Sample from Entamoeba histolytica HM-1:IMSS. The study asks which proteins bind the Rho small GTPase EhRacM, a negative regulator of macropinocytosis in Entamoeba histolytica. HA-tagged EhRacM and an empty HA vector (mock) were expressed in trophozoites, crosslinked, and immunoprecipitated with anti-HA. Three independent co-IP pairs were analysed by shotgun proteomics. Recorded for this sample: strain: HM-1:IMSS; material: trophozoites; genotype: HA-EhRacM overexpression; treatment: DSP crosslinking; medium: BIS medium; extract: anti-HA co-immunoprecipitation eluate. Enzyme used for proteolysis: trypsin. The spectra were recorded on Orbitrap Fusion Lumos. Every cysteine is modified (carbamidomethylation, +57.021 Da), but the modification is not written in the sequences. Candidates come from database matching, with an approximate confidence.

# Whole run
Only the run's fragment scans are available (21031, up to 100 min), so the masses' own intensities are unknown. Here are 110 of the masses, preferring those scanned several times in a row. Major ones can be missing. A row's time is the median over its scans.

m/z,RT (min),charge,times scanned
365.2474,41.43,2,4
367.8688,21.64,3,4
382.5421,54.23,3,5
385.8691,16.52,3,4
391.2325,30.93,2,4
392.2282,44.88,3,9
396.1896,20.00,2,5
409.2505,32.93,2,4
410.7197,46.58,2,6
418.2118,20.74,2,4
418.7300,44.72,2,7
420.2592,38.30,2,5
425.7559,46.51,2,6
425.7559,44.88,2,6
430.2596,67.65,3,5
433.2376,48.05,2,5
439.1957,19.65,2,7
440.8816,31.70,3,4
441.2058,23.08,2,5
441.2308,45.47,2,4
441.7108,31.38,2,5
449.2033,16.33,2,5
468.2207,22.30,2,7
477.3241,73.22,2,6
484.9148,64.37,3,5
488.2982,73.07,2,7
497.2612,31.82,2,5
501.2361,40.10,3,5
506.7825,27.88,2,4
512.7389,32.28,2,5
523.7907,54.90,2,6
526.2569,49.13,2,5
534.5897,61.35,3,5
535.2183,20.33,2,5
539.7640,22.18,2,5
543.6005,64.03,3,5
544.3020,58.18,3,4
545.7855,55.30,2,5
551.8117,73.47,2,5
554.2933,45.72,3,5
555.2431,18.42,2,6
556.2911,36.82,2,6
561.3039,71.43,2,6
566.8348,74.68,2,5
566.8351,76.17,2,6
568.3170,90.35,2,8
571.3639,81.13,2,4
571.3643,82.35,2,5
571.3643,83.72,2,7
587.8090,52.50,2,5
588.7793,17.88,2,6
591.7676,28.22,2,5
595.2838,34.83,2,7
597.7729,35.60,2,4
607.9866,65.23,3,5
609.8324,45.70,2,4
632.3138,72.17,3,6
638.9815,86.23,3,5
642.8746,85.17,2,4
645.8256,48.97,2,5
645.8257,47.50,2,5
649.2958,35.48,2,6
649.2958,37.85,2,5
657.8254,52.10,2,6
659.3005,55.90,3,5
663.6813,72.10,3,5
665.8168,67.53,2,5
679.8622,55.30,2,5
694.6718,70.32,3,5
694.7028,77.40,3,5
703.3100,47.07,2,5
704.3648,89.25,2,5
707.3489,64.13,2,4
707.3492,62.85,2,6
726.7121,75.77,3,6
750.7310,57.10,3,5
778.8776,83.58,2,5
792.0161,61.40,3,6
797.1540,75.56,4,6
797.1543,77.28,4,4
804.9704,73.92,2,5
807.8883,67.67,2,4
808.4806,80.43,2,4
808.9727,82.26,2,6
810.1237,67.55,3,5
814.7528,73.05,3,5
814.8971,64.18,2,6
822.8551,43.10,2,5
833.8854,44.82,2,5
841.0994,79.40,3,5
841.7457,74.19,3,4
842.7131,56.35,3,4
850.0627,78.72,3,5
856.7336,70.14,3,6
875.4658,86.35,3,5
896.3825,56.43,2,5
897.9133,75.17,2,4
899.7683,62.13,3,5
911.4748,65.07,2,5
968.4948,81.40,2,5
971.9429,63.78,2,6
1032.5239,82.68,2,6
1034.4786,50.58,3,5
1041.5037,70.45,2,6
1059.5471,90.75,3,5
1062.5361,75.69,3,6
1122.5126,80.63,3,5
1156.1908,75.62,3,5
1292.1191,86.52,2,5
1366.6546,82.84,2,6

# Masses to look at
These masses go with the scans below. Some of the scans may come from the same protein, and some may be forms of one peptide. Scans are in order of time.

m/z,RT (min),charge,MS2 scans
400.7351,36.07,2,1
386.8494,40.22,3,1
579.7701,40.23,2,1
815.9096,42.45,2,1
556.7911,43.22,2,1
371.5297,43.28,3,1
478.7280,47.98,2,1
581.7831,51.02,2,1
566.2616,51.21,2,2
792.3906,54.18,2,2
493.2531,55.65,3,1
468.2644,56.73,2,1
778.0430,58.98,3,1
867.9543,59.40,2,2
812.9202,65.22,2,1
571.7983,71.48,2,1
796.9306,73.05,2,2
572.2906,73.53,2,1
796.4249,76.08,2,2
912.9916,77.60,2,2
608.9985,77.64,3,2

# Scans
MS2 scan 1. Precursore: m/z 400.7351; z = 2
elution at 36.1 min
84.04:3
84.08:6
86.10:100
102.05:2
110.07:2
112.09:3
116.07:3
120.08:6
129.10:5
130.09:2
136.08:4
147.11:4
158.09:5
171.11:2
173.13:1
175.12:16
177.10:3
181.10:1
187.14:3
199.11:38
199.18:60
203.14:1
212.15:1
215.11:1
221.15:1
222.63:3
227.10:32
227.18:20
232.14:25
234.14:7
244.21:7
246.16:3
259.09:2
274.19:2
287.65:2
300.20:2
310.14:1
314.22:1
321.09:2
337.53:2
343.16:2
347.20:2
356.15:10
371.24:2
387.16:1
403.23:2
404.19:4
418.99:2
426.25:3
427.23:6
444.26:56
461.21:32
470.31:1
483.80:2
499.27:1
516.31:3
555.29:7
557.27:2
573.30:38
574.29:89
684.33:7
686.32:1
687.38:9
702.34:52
Annotated peaks:
175.12 y1 +R
232.14 y2 +G
404.19 y4 +GD
461.21 y5 +G
574.29 y6 +I
287.65 y6^2+
687.38 y7 +I
227.18 b2 +II
158.09 y1-NH3
215.11 y2-NH3
387.16 y4-NH3
557.27 y6-NH3
199.18 a2
171.11 internal IG
343.16 internal IGGD
86.10 immonium L/I
112.09 immonium R-NH3
Best match: IIIGGDGR
Confidence in the match: 99%
Other candidates: none
From: Phosphoglucomutase (PGM, O15820)

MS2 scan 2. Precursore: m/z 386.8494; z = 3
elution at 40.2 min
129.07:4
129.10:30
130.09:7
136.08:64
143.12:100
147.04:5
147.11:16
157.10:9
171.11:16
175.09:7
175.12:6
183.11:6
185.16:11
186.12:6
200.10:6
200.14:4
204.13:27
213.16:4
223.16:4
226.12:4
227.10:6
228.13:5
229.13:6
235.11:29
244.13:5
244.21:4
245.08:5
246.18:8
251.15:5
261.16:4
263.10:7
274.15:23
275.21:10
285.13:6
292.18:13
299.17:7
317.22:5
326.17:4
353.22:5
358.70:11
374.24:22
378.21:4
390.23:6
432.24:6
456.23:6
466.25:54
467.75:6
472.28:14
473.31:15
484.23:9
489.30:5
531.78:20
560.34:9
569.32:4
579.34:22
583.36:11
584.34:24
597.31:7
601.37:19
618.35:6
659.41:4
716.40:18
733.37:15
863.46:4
Annotated peaks:
147.11 y1 +K
275.21 y2 +K
390.23 y3 +D
489.30 y4 +V
618.35 y5 +E
733.37 y6 +D
129.10 y1-H2O
130.09 y1-NH3
472.28 y4-NH3
136.08 immonium Y
Best match: YDFDEVDKK
Confidence in the match: 99%
Other candidates: none
From: Phosphoglucomutase (PGM, O15820)
Further peaks fit a co-eluting peptide: GIQVGIGK (2+), giving b2 171.11, y2 204.13, b3 299.17, y3 317.22, y4 374.24, y5 473.31, y6 601.37

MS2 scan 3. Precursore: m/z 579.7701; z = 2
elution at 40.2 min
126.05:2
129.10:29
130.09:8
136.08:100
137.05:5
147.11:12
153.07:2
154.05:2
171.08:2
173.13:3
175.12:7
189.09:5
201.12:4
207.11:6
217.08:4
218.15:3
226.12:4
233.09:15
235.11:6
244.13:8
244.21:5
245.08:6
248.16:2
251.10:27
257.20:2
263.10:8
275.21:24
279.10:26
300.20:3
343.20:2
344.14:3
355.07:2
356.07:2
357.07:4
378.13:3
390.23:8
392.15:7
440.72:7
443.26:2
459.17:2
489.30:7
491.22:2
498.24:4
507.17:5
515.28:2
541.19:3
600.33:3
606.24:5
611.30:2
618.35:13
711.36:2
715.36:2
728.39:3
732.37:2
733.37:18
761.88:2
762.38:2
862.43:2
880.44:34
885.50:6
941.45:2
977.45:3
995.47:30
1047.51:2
The same neutral mass as scan 2, in a different charge state and at about the same time. The peaks in common include that scan's y1, y2, y3, y4, y5 and y6.
Annotated peaks:
147.11 y1 +K
275.21 y2 +K
390.23 y3 +D
489.30 y4 +V
618.35 y5 +E
733.37 y6 +D
880.44 y7 +F
440.72 y7^2+
995.47 y8 +D
498.24 y8^2+
279.10 b2 +YD
541.19 b4 +FD
129.10 y1-H2O
130.09 y1-NH3
257.20 y2-H2O
600.33 y5-H2O
715.36 y6-H2O
862.43 y7-H2O
977.45 y8-H2O
251.10 a2
217.08 internal DE-CO
235.11 internal DF-CO
244.13 internal DK
245.08 internal DE
263.10 internal DF
343.20 internal VDK
344.14 internal DEV
378.13 internal DFD
392.15 internal FDE
459.17 internal DEVD
491.22 internal FDEV
507.17 internal DFDE
136.08 immonium Y
Best match: YDFDEVDKK
Confidence in the match: 99%
Other candidates: none
From: Phosphoglucomutase (PGM, O15820)

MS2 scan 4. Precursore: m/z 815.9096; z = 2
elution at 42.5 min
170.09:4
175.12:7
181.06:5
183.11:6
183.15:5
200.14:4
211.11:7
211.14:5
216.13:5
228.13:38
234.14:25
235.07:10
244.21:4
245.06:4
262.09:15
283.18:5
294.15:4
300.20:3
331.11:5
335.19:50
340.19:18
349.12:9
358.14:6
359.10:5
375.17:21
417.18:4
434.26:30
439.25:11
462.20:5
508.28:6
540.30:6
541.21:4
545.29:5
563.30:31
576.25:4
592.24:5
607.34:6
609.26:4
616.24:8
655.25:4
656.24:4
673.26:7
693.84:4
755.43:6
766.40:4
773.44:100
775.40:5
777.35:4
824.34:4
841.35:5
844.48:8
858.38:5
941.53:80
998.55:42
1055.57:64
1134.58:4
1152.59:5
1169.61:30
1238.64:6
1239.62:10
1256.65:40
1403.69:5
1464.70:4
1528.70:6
Annotated peaks:
234.14 y2 +SK
335.19 y3 +T
434.26 y4 +V
563.30 y5 +E
773.44 y7 +PI
844.48 y8 +A
941.53 y9 +P
998.55 y10 +G
1055.57 y11 +G
1169.61 y12 +N
1256.65 y13 +S
1403.69 y14 +M[+15.9949]
228.13 b2 +LN
375.17 b3 +M[+15.9949]
462.20 b4 +S
576.25 b5 +N
858.38 b9
216.13 y2-H2O
545.29 y5-H2O
755.43 y7-H2O
1152.59 y12-NH3
1238.64 y13-H2O
1239.62 y13-NH3
693.84 y14-NH3^2+
211.11 b2-NH3
358.14 b3-NH3
616.24 b6-NH3
673.26 b7-NH3
841.35 b9-NH3
200.14 a2
183.15 internal PI-CO
211.14 internal PI
235.07 internal M[+15.9949]S
262.09 internal NM[+15.9949]
331.11 internal NM[+15.9949]S-H2O
340.19 internal PIE
349.12 internal NM[+15.9949]S
439.25 internal PIEV
508.28 internal PAPIE
540.30 internal PIEVT
607.34 internal PAPIEV
Best match: LNM[+15.9949]SNGGPAPIEVTSK
Confidence in the match: 99%
Other candidates: none
From: Phosphoglucomutase (PGM, O15820)

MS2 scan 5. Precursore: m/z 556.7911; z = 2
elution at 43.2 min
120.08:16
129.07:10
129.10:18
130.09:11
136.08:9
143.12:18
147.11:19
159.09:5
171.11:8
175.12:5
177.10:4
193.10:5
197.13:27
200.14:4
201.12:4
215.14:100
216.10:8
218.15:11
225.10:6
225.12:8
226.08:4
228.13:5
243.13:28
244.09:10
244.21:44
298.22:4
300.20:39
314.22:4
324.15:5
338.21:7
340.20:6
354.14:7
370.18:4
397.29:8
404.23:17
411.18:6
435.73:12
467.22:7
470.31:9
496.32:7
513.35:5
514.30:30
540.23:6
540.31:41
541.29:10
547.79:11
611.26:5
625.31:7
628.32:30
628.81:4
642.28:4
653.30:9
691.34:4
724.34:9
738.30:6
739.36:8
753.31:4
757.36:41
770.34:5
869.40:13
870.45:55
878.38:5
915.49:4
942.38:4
Annotated peaks:
147.11 y1 +K
218.15 y2 +A
404.23 y3 +W
541.29 y4 +H
628.32 y5 +S
757.36 y6 +E
870.45 y7 +L
435.73 y7^2+
243.13 b2 +EI
129.10 y1-H2O
130.09 y1-NH3
200.14 y2-H2O
201.12 y2-NH3
739.36 y6-H2O
370.18 y6-H2O^2+
225.12 b2-H2O
338.21 b3-H2O
691.34 b6-H2O
215.14 a2
547.79 precursor-H2O^2+
225.10 internal SH
324.15 internal HW
354.14 internal ESH
411.18 internal SHW
467.22 internal LESH
159.09 immonium W
Best match: EILESHWAK
Confidence in the match: 99%
Other candidates: none
From: Phosphoglucomutase (PGM, O15820)

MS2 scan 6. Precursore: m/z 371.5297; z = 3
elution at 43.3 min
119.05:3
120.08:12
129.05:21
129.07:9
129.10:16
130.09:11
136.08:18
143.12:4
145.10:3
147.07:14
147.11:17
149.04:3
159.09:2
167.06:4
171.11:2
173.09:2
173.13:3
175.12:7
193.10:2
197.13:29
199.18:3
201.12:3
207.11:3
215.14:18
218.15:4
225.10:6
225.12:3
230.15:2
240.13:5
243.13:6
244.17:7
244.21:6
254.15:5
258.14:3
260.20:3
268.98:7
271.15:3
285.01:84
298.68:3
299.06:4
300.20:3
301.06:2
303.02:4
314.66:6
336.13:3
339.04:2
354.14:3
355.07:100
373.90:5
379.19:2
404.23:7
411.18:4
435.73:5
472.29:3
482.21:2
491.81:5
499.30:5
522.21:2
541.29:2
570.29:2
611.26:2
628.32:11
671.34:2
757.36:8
Same neutral mass as scan 5, at another charge and at about the same time. The peaks in common include scan 5's b2, y1, y2, y3, y4, y5, y6 and y7^2+.
Annotated peaks:
147.11 y1 +K
218.15 y2 +A
404.23 y3 +W
541.29 y4 +H
271.15 y4^2+
628.32 y5 +S
314.66 y5^2+
757.36 y6 +E
379.19 y6^2+
435.73 y7^2+ +L
243.13 b2 +EI
129.10 y1-H2O
130.09 y1-NH3
201.12 y2-NH3
225.12 b2-H2O
215.14 a2
159.09 immonium W
Best match: EILESHWAK
Confidence in the match: 99%
Other candidates: none
From: Phosphoglucomutase (PGM, O15820)

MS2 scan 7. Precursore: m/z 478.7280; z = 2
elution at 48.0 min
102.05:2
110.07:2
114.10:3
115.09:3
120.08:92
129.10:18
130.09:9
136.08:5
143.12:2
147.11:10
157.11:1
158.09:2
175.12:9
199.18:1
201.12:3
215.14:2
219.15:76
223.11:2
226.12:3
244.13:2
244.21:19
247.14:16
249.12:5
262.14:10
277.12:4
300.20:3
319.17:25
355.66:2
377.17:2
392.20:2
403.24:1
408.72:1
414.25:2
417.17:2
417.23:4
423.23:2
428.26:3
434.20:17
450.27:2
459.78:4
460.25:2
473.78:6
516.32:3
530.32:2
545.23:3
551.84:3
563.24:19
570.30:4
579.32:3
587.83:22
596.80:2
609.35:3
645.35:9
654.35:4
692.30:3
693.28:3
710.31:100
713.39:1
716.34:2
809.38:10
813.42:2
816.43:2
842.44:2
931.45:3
Annotated peaks:
175.12 y1 +R
319.17 y3 +GS
434.20 y4 +D
563.24 y5 +E
710.31 y6 +F
355.66 y6^2+
809.38 y7 +V
247.14 b2 +FV
157.11 y1-H2O
158.09 y1-NH3
417.17 y4-NH3
545.23 y5-H2O
692.30 y6-H2O
693.28 y6-NH3
219.15 a2
249.12 internal FE-CO
277.12 internal FE
102.05 immonium E
120.08 immonium F
Best match: FVFEDGSR
Confidence in the match: 99%
Other candidates: none
From: Phosphoglucomutase (PGM, O15820)

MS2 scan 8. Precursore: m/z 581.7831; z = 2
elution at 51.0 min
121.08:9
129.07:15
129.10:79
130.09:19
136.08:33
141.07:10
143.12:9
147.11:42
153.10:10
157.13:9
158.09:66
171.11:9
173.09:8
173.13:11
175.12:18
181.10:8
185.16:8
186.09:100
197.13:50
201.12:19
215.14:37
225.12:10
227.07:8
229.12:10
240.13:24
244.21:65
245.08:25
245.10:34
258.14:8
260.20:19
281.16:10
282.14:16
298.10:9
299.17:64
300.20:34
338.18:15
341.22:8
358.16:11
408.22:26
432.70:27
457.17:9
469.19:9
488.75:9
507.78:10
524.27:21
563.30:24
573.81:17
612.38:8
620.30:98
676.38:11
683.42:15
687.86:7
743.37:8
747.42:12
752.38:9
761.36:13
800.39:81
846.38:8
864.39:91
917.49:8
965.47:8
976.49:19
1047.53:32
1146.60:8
Annotated peaks:
147.11 y1 +K
408.22 y4 +FGG
620.30 y6 +PD
864.39 y8 +PM[+15.9949]
432.70 y8^2+
186.09 b2 +NA
299.17 b3 +I
129.10 y1-H2O
130.09 y1-NH3
800.39 y8-CH4SO
846.38 y8-H2O
281.16 b3-H2O
282.14 b3-NH3
158.09 a2
457.17 internal PM[+15.9949]PD
Best match: NAIPM[+15.9949]PDFGGK
Confidence in the match: 99%
Other candidates: none
From: Phosphoglucomutase (PGM, O15820)

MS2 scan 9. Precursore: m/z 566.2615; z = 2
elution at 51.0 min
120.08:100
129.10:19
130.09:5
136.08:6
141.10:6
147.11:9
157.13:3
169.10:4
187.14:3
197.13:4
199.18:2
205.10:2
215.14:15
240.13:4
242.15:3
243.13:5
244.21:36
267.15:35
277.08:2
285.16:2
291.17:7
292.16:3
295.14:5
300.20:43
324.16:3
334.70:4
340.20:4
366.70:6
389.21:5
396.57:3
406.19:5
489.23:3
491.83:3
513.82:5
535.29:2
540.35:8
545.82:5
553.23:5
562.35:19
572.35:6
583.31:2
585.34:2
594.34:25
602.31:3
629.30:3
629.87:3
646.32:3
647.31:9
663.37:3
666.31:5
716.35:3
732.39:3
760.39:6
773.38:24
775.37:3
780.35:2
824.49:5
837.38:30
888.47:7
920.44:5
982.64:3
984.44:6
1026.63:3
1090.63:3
Annotated peaks:
147.11 y1 +K
291.17 y3 +SG
406.19 y4 +D
553.23 y5 +M[+15.9949]
666.31 y6 +L
780.35 y7 +N
837.38 y8 +G
984.44 y9 +F
295.14 b2 +FF
129.10 y1-H2O
130.09 y1-NH3
489.23 y5-CH4SO
602.31 y6-CH4SO
716.35 y7-CH4SO
773.38 y8-CH4SO
920.44 y9-CH4SO
267.15 a2
285.16 internal GNL
120.08 immonium F
Best match: FFGNLM[+15.9949]DSGK
Confidence in the match: 99%
Other candidates: none
From: Phosphoglucomutase (PGM, O15820)

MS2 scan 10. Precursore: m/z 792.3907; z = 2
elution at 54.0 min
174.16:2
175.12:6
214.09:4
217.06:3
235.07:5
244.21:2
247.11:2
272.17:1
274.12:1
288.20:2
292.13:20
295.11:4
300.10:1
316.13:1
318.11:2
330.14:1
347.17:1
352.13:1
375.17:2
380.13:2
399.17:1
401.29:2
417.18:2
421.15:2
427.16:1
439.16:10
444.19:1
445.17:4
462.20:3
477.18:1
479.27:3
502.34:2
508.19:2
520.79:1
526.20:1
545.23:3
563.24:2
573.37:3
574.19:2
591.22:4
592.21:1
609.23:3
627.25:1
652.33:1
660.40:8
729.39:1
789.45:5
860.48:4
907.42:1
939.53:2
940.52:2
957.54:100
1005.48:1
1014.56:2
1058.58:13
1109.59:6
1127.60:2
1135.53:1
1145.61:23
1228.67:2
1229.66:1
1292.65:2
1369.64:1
Annotated peaks:
175.12 y1 +R
288.20 y2 +I
401.29 y3 +I
502.34 y4 +T
573.37 y5 +A
660.40 y6 +S
789.45 y7 +E
860.48 y8 +A
957.54 y9 +P
479.27 y9^2+
1058.58 y10 +T
1145.61 y11 +S
1292.65 y12 +M[+15.9949]
292.13 b3 +SGF
439.16 b4 +M[+15.9949]
526.20 b5 +S
627.25 b6 +T
939.53 y9-H2O
940.52 y9-NH3
520.79 y10-H2O^2+
1127.60 y11-H2O
274.12 b3-H2O
375.17 b4-CH4SO
421.15 b4-H2O
462.20 b5-CH4SO
508.19 b5-H2O
563.24 b6-CH4SO
609.23 b6-H2O
217.06 internal M[+15.9949]S-H2O
235.07 internal M[+15.9949]S
295.11 internal FM[+15.9949]
352.13 internal GFM[+15.9949]
Best match: SGFM[+15.9949]STPAESATIIR
Confidence in the match: 99%
Other candidates: none
From: Phosphoglucomutase (PGM, O15820)

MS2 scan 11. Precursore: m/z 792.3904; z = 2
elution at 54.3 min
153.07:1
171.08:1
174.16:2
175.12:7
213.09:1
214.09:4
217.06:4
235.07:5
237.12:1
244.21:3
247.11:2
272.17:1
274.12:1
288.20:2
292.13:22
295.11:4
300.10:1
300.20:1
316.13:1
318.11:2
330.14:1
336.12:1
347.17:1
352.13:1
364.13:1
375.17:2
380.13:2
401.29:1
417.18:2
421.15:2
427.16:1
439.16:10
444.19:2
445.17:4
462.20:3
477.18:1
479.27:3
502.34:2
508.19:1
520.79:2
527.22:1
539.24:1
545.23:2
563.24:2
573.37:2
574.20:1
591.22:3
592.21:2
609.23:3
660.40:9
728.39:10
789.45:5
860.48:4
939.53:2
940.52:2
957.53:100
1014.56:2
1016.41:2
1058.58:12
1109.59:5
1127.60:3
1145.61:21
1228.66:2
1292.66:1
Same precursor as scan 10 and at about the same time. Shared peaks include scan 10's y6, y7, y8, y9, y9^2+, y10, y11 and y12.
Annotated peaks:
175.12 y1 +R
288.20 y2 +I
401.29 y3 +I
502.34 y4 +T
573.37 y5 +A
660.40 y6 +S
789.45 y7 +E
860.48 y8 +A
957.53 y9 +P
479.27 y9^2+
1058.58 y10 +T
1145.61 y11 +S
1292.66 y12 +M[+15.9949]
292.13 b3 +SGF
439.16 b4 +M[+15.9949]
939.53 y9-H2O
940.52 y9-NH3
520.79 y10-H2O^2+
1127.60 y11-H2O
1228.66 y12-CH4SO
274.12 b3-H2O
375.17 b4-CH4SO
421.15 b4-H2O
462.20 b5-CH4SO
508.19 b5-H2O
563.24 b6-CH4SO
609.23 b6-H2O
217.06 internal M[+15.9949]S-H2O
235.07 internal M[+15.9949]S
295.11 internal FM[+15.9949]
318.11 internal M[+15.9949]ST-H2O
336.12 internal M[+15.9949]ST
352.13 internal GFM[+15.9949]
Best match: SGFM[+15.9949]STPAESATIIR
Confidence in the match: 99%
Other candidates: none
From: Phosphoglucomutase (PGM, O15820)

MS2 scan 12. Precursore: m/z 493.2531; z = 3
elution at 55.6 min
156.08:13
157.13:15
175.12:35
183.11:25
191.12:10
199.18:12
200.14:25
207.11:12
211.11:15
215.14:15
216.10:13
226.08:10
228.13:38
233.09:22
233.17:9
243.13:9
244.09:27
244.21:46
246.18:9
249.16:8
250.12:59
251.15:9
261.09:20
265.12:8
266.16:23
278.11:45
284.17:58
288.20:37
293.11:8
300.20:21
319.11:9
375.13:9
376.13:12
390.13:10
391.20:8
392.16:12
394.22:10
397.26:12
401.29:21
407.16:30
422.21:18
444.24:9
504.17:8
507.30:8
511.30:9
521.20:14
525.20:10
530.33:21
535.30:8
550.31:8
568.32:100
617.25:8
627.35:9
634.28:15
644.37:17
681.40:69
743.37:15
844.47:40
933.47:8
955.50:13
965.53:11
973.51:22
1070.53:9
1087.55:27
Annotated peaks:
284.17 y2 +HK
397.26 y3 +I
511.30 y4 +N
568.32 y5 +G
681.40 y6 +L
844.47 y7 +Y
973.51 y8 +E
1087.55 y9 +N
228.13 b2 +IN
391.20 b3 +Y
634.28 b5 +NE
266.16 y2-H2O
955.50 y8-H2O
1070.53 y9-NH3
211.11 b2-NH3
617.25 b5-NH3
200.14 a2
392.16 internal NYN
407.16 internal YNE
422.21 internal GNIH
521.20 internal NYNE
Best match: INYNEYLGNIHK
Confidence in the match: 99%
Other candidates: none
From: Uncharacterized protein (EHI_178820, C4LUU6)

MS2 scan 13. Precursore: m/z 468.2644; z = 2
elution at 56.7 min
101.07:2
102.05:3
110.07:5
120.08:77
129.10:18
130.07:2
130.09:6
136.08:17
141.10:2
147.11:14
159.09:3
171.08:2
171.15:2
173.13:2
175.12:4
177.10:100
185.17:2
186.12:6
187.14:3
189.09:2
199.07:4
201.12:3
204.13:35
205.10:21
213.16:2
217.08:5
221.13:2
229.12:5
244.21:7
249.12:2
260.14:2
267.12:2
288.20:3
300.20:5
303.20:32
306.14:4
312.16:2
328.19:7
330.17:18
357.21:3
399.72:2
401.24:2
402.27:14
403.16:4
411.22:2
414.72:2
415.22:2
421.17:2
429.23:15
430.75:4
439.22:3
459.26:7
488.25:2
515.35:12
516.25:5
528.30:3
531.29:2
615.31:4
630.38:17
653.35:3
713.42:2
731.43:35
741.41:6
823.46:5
Annotated peaks:
147.11 y1 +K
204.13 y2 +G
303.20 y3 +V
402.27 y4 +V
515.35 y5 +I
630.38 y6 +D
731.43 y7 +T
205.10 b2 +GF
306.14 b3 +T
421.17 b4 +D
129.10 y1-H2O
130.09 y1-NH3
186.12 y2-H2O
713.42 y7-H2O
357.21 y7-H2O^2+
430.75 y8-H2O^2+
403.16 b4-H2O
516.25 b5-H2O
615.31 b6-H2O
177.10 a2
459.26 precursor-H2O^2+
185.17 internal IV-CO
189.09 internal TD-CO
199.07 internal TD-H2O
201.12 internal DI-CO
213.16 internal IV
217.08 internal TD
221.13 internal FT-CO
229.12 internal DI
249.12 internal FT
312.16 internal TDI-H2O
328.19 internal DIV
330.17 internal TDI
429.23 internal TDIV
120.08 immonium F
Best match: GFTDIVVGK
Confidence in the match: 99%
Other candidates: none
From: Phosphoglucomutase (PGM, O15820)

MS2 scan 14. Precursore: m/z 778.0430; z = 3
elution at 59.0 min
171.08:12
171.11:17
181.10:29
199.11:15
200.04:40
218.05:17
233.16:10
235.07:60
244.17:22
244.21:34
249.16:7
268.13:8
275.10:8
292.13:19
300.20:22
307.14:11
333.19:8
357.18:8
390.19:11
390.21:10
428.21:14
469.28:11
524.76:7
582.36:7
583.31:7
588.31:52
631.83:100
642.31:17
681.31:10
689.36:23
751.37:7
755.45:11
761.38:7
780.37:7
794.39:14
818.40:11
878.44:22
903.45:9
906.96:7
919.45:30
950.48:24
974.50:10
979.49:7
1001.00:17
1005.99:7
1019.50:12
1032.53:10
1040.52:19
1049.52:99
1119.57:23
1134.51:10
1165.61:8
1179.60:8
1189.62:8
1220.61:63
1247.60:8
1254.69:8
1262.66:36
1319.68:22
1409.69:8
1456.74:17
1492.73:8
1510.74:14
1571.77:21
Annotated peaks:
333.19 y2 +WK
390.21 y3 +G
588.31 y5 +PT
689.36 y6 +T
818.40 y7 +E
919.45 y8 +T
1032.53 y9 +I
1119.57 y10 +S
1220.61 y11 +T
1319.68 y12 +V
1456.74 y13 +H
1571.77 y14 +D
906.96 y17^2+ +AAV
950.48 y18^2+ +S
1001.00 y19^2+ +T
1049.52 y20^2+ +P
235.07 b2 +SM[+15.9949]
1040.52 y20-H2O^2+
171.08 b2-CH4SO
268.13 b3-CH4SO
171.11 internal AV
181.10 internal PT-H2O
199.11 internal PT
357.18 internal PTSA
428.21 internal PTSAA
Best match: SM[+15.9949]PTSAAVDHVTSITETPTGWK
Confidence in the match: 99%
Other candidates: none
From: Phosphoglucomutase (PGM, O15820)

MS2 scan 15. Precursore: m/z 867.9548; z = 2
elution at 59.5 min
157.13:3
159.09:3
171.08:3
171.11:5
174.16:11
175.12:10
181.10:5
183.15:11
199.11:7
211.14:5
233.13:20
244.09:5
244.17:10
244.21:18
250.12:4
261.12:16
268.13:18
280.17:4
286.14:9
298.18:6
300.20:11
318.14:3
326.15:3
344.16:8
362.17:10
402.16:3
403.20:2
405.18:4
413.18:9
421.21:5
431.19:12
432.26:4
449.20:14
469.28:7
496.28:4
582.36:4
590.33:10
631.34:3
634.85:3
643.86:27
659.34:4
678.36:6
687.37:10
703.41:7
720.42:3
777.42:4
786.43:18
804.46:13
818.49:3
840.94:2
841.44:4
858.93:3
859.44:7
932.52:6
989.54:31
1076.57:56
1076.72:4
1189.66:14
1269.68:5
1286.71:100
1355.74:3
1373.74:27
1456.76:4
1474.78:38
Annotated peaks:
175.12 y1 +R
432.26 y4 +SGL
590.33 y6 +GT
703.41 y7 +L
804.46 y8 +T
932.52 y9 +Q
989.54 y10 +G
1076.57 y11 +S
1189.66 y12 +I
1286.71 y13 +P
643.86 y13^2+
1373.74 y14 +S
687.37 y14^2+
1474.78 y15 +T
786.43 y16^2+ +P
261.12 b2 +YP
362.17 b3 +T
449.20 b4 +S
659.34 b6 +PI
1269.68 y13-NH3
634.85 y13-H2O^2+
1355.74 y14-H2O
678.36 y14-H2O^2+
1456.76 y15-H2O
777.42 y16-H2O^2+
344.16 b3-H2O
431.19 b4-H2O
233.13 a2
421.21 a4
631.34 a6
859.44 precursor-NH3^2+
171.11 internal LG
181.10 internal PT-H2O
183.15 internal PI-CO
199.11 internal PT
211.14 internal PI
268.13 internal PTS-H2O
280.17 internal SPI-H2O
286.14 internal PTS
298.18 internal SPI
496.28 internal PTSPI
Best match: YPTSPISGQTLGTSGLR
Confidence in the match: 99%
Other candidates: none
From: Phosphoglucomutase (PGM, O15820)

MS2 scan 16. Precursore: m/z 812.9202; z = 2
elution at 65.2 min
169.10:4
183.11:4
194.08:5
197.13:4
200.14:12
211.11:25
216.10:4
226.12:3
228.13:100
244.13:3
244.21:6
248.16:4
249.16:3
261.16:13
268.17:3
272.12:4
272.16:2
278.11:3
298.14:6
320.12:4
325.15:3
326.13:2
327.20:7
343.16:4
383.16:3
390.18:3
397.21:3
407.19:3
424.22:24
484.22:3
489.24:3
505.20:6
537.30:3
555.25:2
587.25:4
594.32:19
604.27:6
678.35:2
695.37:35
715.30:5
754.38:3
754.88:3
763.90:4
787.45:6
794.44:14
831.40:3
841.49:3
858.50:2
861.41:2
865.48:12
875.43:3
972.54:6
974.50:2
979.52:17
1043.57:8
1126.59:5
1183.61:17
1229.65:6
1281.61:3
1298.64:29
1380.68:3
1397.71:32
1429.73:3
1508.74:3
Annotated peaks:
261.16 y2 +NK
424.22 y3 +Y
537.30 y4 +I
594.32 y5 +G
695.37 y6 +T
794.44 y7 +V
865.48 y8 +A
979.52 y9 +N
1126.59 y10 +F
1183.61 y11 +G
1298.64 y12 +D
1397.71 y13 +V
228.13 b2 +VQ
327.20 b3 +V
831.40 b8
244.13 y2-NH3
407.19 y3-NH3
678.35 y6-NH3
1281.61 y12-NH3
1380.68 y13-NH3
1508.74 y14-NH3
754.38 y14-H2O^2+
211.11 b2-NH3
200.14 a2
272.12 internal VDG
272.16 internal AVT
278.11 internal YN
320.12 internal DGF
343.16 internal QVD
390.18 internal GFNA
754.88 y14-H2O^2+ 13C
Best match: VQVDGFNAVTGIYNK
Confidence in the match: 99%
Other candidates: none
From: Phosphoglucomutase (PGM, O15820)
Further peaks fit a co-eluting peptide: VPAEWANAPLETVTK (2+), giving b2 197.13, y2 248.16, b3 268.17, b4 397.21, y7 787.45, y8 858.50, y9 972.54, y10 1043.57, y11 1229.65, y13 1429.73

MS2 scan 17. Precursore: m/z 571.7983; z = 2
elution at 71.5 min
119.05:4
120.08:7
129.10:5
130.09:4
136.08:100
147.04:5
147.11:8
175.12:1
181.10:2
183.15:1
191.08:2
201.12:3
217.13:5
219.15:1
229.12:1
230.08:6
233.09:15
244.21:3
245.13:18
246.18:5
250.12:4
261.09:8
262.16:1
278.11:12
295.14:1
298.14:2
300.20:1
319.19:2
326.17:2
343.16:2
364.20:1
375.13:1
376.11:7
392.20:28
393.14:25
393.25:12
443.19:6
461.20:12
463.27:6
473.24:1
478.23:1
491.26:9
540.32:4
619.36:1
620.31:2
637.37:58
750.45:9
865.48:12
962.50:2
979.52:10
Annotated peaks:
147.11 y1 +K
246.18 y2 +V
393.25 y3 +F
540.32 y4 +F
637.37 y5 +P
319.19 y5^2+
750.45 y6 +I
865.48 y7 +D
979.52 y8 +N
278.11 b2 +YN
393.14 b3 +D
129.10 y1-H2O
130.09 y1-NH3
962.50 y8-NH3
261.09 b2-NH3
375.13 b3-H2O
376.11 b3-NH3
250.12 a2
201.12 internal DI-CO
217.13 internal PF-CO
229.12 internal DI
230.08 internal ND
245.13 internal PF
295.14 internal FF
326.17 internal DIP
343.16 internal NDI
392.20 internal PFF
473.24 internal DIPF
491.26 internal PFFV
120.08 immonium F
136.08 immonium Y
Best match: YNDIPFFVK
Confidence in the match: 99%
Other candidates: none
From: Phosphoglucomutase (PGM, O15820)

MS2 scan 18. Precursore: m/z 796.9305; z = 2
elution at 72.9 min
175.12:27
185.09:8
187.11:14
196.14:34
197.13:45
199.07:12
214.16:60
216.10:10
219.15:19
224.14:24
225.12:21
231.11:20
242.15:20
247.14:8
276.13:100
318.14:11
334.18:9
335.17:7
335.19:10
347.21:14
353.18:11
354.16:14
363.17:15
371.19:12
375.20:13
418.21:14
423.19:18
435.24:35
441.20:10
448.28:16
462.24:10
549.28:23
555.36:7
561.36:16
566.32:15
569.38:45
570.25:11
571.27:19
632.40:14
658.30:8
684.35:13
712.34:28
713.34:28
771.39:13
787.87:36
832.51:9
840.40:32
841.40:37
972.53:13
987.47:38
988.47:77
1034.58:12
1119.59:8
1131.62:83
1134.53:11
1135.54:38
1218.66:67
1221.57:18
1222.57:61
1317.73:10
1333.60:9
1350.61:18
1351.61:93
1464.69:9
Annotated peaks:
335.19 y3 +STK
448.28 y4 +L
561.36 y5 +I
632.40 y6 +A
832.51 y8 +SL
1034.58 y10 +SD
1131.62 y11 +P
566.32 y11^2+
1218.66 y12 +S
1317.73 y13 +V
276.13 b3 +GAF
375.20 b4 +V
462.24 b5 +S
347.21 a4
334.18 internal FVS
Best match: GAFVSPSDSLAILSTK
Confidence in the match: 99%
Other candidates: none
From: Phosphoglucomutase (PGM, O15820)
Further peaks fit a co-eluting peptide: QLESFFQYNPYR (2+), giving y1 175.12, b2 242.15, b3 371.19, y3 435.24, y4 549.28, y5 712.34, y6 840.40, y7 987.47, y9 1221.57, y10 1350.61

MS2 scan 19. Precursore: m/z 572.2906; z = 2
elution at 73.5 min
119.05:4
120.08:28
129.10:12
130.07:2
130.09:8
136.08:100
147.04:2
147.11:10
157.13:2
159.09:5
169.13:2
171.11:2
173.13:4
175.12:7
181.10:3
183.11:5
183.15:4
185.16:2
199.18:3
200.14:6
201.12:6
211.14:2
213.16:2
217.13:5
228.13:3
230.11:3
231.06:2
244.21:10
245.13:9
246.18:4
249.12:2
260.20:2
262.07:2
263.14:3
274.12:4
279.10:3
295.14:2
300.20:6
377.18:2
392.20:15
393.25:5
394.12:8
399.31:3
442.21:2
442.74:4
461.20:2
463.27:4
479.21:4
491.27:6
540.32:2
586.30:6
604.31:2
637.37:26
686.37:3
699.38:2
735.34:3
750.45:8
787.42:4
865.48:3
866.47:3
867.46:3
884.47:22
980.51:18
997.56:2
Against scan 17, the neutral mass is about 0.98 Da heavier. Shared peaks include scan 17's y1, y2, y3, y4, y5, y6 and y7. Moved by the same mass: that scan's b2 to 279.10, b3 to 394.12, y8 to 980.51.
Annotated peaks:
147.11 y1 +K
246.18 y2 +V
393.25 y3 +F
540.32 y4 +F
637.37 y5 +P
750.45 y6 +I
865.48 y7 +D
980.51 y8 +N[+0.9840]
279.10 b2 +YN[+0.9840]
394.12 b3 +D
129.10 y1-H2O
130.09 y1-NH3
262.07 b2-NH3
183.15 internal IP-CO
211.14 internal IP
217.13 internal PF-CO
231.06 internal N[+0.9840]D
245.13 internal PF
295.14 internal FF
392.20 internal PFF
491.27 internal PFFV
120.08 immonium F
136.08 immonium Y
Best match: YN[+0.9840]DIPFFVK
Confidence in the match: 99%
Other candidates: none
From: Phosphoglucomutase (PGM, O15820)

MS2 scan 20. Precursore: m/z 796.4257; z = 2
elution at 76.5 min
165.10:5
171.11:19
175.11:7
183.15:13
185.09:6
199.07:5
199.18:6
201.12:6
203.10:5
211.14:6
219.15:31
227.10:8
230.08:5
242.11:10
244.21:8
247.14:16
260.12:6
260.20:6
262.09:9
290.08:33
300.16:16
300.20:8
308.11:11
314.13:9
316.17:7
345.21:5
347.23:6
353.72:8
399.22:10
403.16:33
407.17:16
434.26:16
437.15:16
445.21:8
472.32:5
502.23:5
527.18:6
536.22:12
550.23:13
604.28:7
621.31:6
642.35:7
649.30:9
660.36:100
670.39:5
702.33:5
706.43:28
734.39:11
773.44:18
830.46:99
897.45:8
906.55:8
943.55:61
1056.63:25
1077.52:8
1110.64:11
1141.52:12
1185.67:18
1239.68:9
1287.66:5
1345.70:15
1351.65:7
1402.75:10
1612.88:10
Annotated peaks:
260.20 y2 +LK
347.23 y3 +S
434.26 y4 +S
660.36 y6 +PE
773.44 y7 +L
830.46 y8 +G
943.55 y9 +L
1056.63 y10 +L
1185.67 y11 +E
1345.70 y12 +C
247.14 b2 +VF
407.17 b3 +C
536.22 b4 +E
649.30 b5 +L
642.35 y6-H2O
219.15 a2
621.31 a5
171.11 internal LG
183.15 internal LP-CO
201.12 internal SL
211.14 internal LP
227.10 internal PE
262.09 internal CE-CO
290.08 internal CE
308.11 internal FC
314.13 internal PES
403.16 internal CEL
437.15 internal FCE
550.23 internal FCEL
Best match: VFCELLGLPESSLK
Confidence in the match: 99%
Other candidates: none
From: Phosphoglucomutase (PGM, O15820)
Further peaks fit a co-eluting peptide: TTGIVM[+15.9949]DSGDGVSHTVPIYEGFSLPHAILR (4+), giving b2 203.10, b3 260.12, y4 472.32, y6 706.43, y8 906.55, y10 1110.64, y11 1239.68, y12 1402.75, y14 1612.88

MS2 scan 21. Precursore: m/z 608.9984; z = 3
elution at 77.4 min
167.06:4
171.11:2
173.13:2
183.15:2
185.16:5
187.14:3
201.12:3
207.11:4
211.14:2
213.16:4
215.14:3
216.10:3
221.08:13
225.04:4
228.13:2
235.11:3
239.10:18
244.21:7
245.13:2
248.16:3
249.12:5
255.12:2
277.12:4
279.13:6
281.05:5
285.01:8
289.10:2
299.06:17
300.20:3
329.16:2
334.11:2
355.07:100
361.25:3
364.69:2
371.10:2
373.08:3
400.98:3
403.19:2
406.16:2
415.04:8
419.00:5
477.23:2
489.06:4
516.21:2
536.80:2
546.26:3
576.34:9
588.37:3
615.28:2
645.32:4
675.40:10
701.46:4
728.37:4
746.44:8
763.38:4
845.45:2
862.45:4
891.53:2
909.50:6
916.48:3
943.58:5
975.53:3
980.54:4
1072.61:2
Annotated peaks:
248.16 y2 +TK
361.25 y3 +I
576.34 y5 +SQ
675.40 y6 +V
746.44 y7 +A
909.50 y8 +Y
980.54 y9 +A
213.16 b2 +VL
546.26 b5 +ADM[+15.9949]
645.32 b6 +V
845.45 b8 +TV
916.48 b9 +A
728.37 b7-H2O
185.16 a2
Best match: VLADM[+15.9949]VTVAYAVSQITK
Confidence in the match: 99%
Other candidates: none
From: Phosphoglucomutase (PGM, O15820)

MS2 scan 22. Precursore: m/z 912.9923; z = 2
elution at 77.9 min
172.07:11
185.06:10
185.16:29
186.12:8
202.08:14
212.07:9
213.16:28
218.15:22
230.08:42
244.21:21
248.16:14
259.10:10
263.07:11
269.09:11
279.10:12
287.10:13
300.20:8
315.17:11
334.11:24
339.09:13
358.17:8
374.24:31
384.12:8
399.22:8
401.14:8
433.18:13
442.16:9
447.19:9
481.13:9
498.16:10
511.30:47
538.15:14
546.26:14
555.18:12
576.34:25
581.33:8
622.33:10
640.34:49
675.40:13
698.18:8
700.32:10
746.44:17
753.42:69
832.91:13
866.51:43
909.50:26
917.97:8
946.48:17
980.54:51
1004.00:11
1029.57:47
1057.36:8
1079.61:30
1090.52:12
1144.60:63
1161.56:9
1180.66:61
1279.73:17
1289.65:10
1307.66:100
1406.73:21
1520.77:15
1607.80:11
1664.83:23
The same neutral mass as scan 21, at another charge and at about the same time. The peaks in common include scan 21's b2, b5, y2, y5, y6, y7, y8 and y9.
Annotated peaks:
248.16 y2 +TK
576.34 y5 +SQI
675.40 y6 +V
746.44 y7 +A
909.50 y8 +Y
980.54 y9 +A
1079.61 y10 +V
1180.66 y11 +T
1279.73 y12 +V
213.16 b2 +VL
399.22 b4 +AD
546.26 b5 +M[+15.9949]
581.33 b6-CH4SO
185.16 a2
315.17 internal VSQ
334.11 internal ADM[+15.9949]
433.18 internal ADM[+15.9949]V
447.19 internal LADM[+15.9949]
Best match: VLADM[+15.9949]VTVAYAVSQITK
Confidence in the match: 99%
Other candidates: none
From: Phosphoglucomutase (PGM, O15820)

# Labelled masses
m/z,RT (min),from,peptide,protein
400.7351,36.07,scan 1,IIIGGDGR,PGM
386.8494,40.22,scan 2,YDFDEVDKK,PGM
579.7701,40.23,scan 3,YDFDEVDKK,PGM
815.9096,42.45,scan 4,LNM[+15.9949]SNGGPAPIEVTSK,PGM
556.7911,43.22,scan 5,EILESHWAK,PGM
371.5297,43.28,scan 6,EILESHWAK,PGM
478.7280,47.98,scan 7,FVFEDGSR,PGM
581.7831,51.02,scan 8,NAIPM[+15.9949]PDFGGK,PGM
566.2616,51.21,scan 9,FFGNLM[+15.9949]DSGK,PGM
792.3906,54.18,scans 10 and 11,SGFM[+15.9949]STPAESATIIR,PGM
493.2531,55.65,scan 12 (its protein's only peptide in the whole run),INYNEYLGNIHK,Uncharacterized protein (C4LUU6) (rests on one peptide)
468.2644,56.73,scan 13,GFTDIVVGK,PGM
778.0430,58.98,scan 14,SM[+15.9949]PTSAAVDHVTSITETPTGWK,PGM
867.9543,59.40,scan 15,YPTSPISGQTLGTSGLR,PGM
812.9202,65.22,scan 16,VQVDGFNAVTGIYNK,PGM
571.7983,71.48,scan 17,YNDIPFFVK,PGM
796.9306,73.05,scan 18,GAFVSPSDSLAILSTK,PGM
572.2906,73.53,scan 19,YN[+0.9840]DIPFFVK,PGM
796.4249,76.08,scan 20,VFCELLGLPESSLK,PGM
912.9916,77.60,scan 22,VLADM[+15.9949]VTVAYAVSQITK,PGM
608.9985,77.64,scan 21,VLADM[+15.9949]VTVAYAVSQITK,PGM

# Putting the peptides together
- Scans 1, 2, 3, 4, 5, 6, 7, 8, 9, 10, 11, 13, 14, 15, 16, 17, 18, 19, 20, 21 and 22: 16 peptides of Phosphoglucomutase (PGM, O15820). These scans cover residues 8-24, 57-64, 82-105, 132-147, 219-233, 235-259, 301-325, 334-365, 412-420, 429-437, 486-493 and 526-542 of its 553 residues.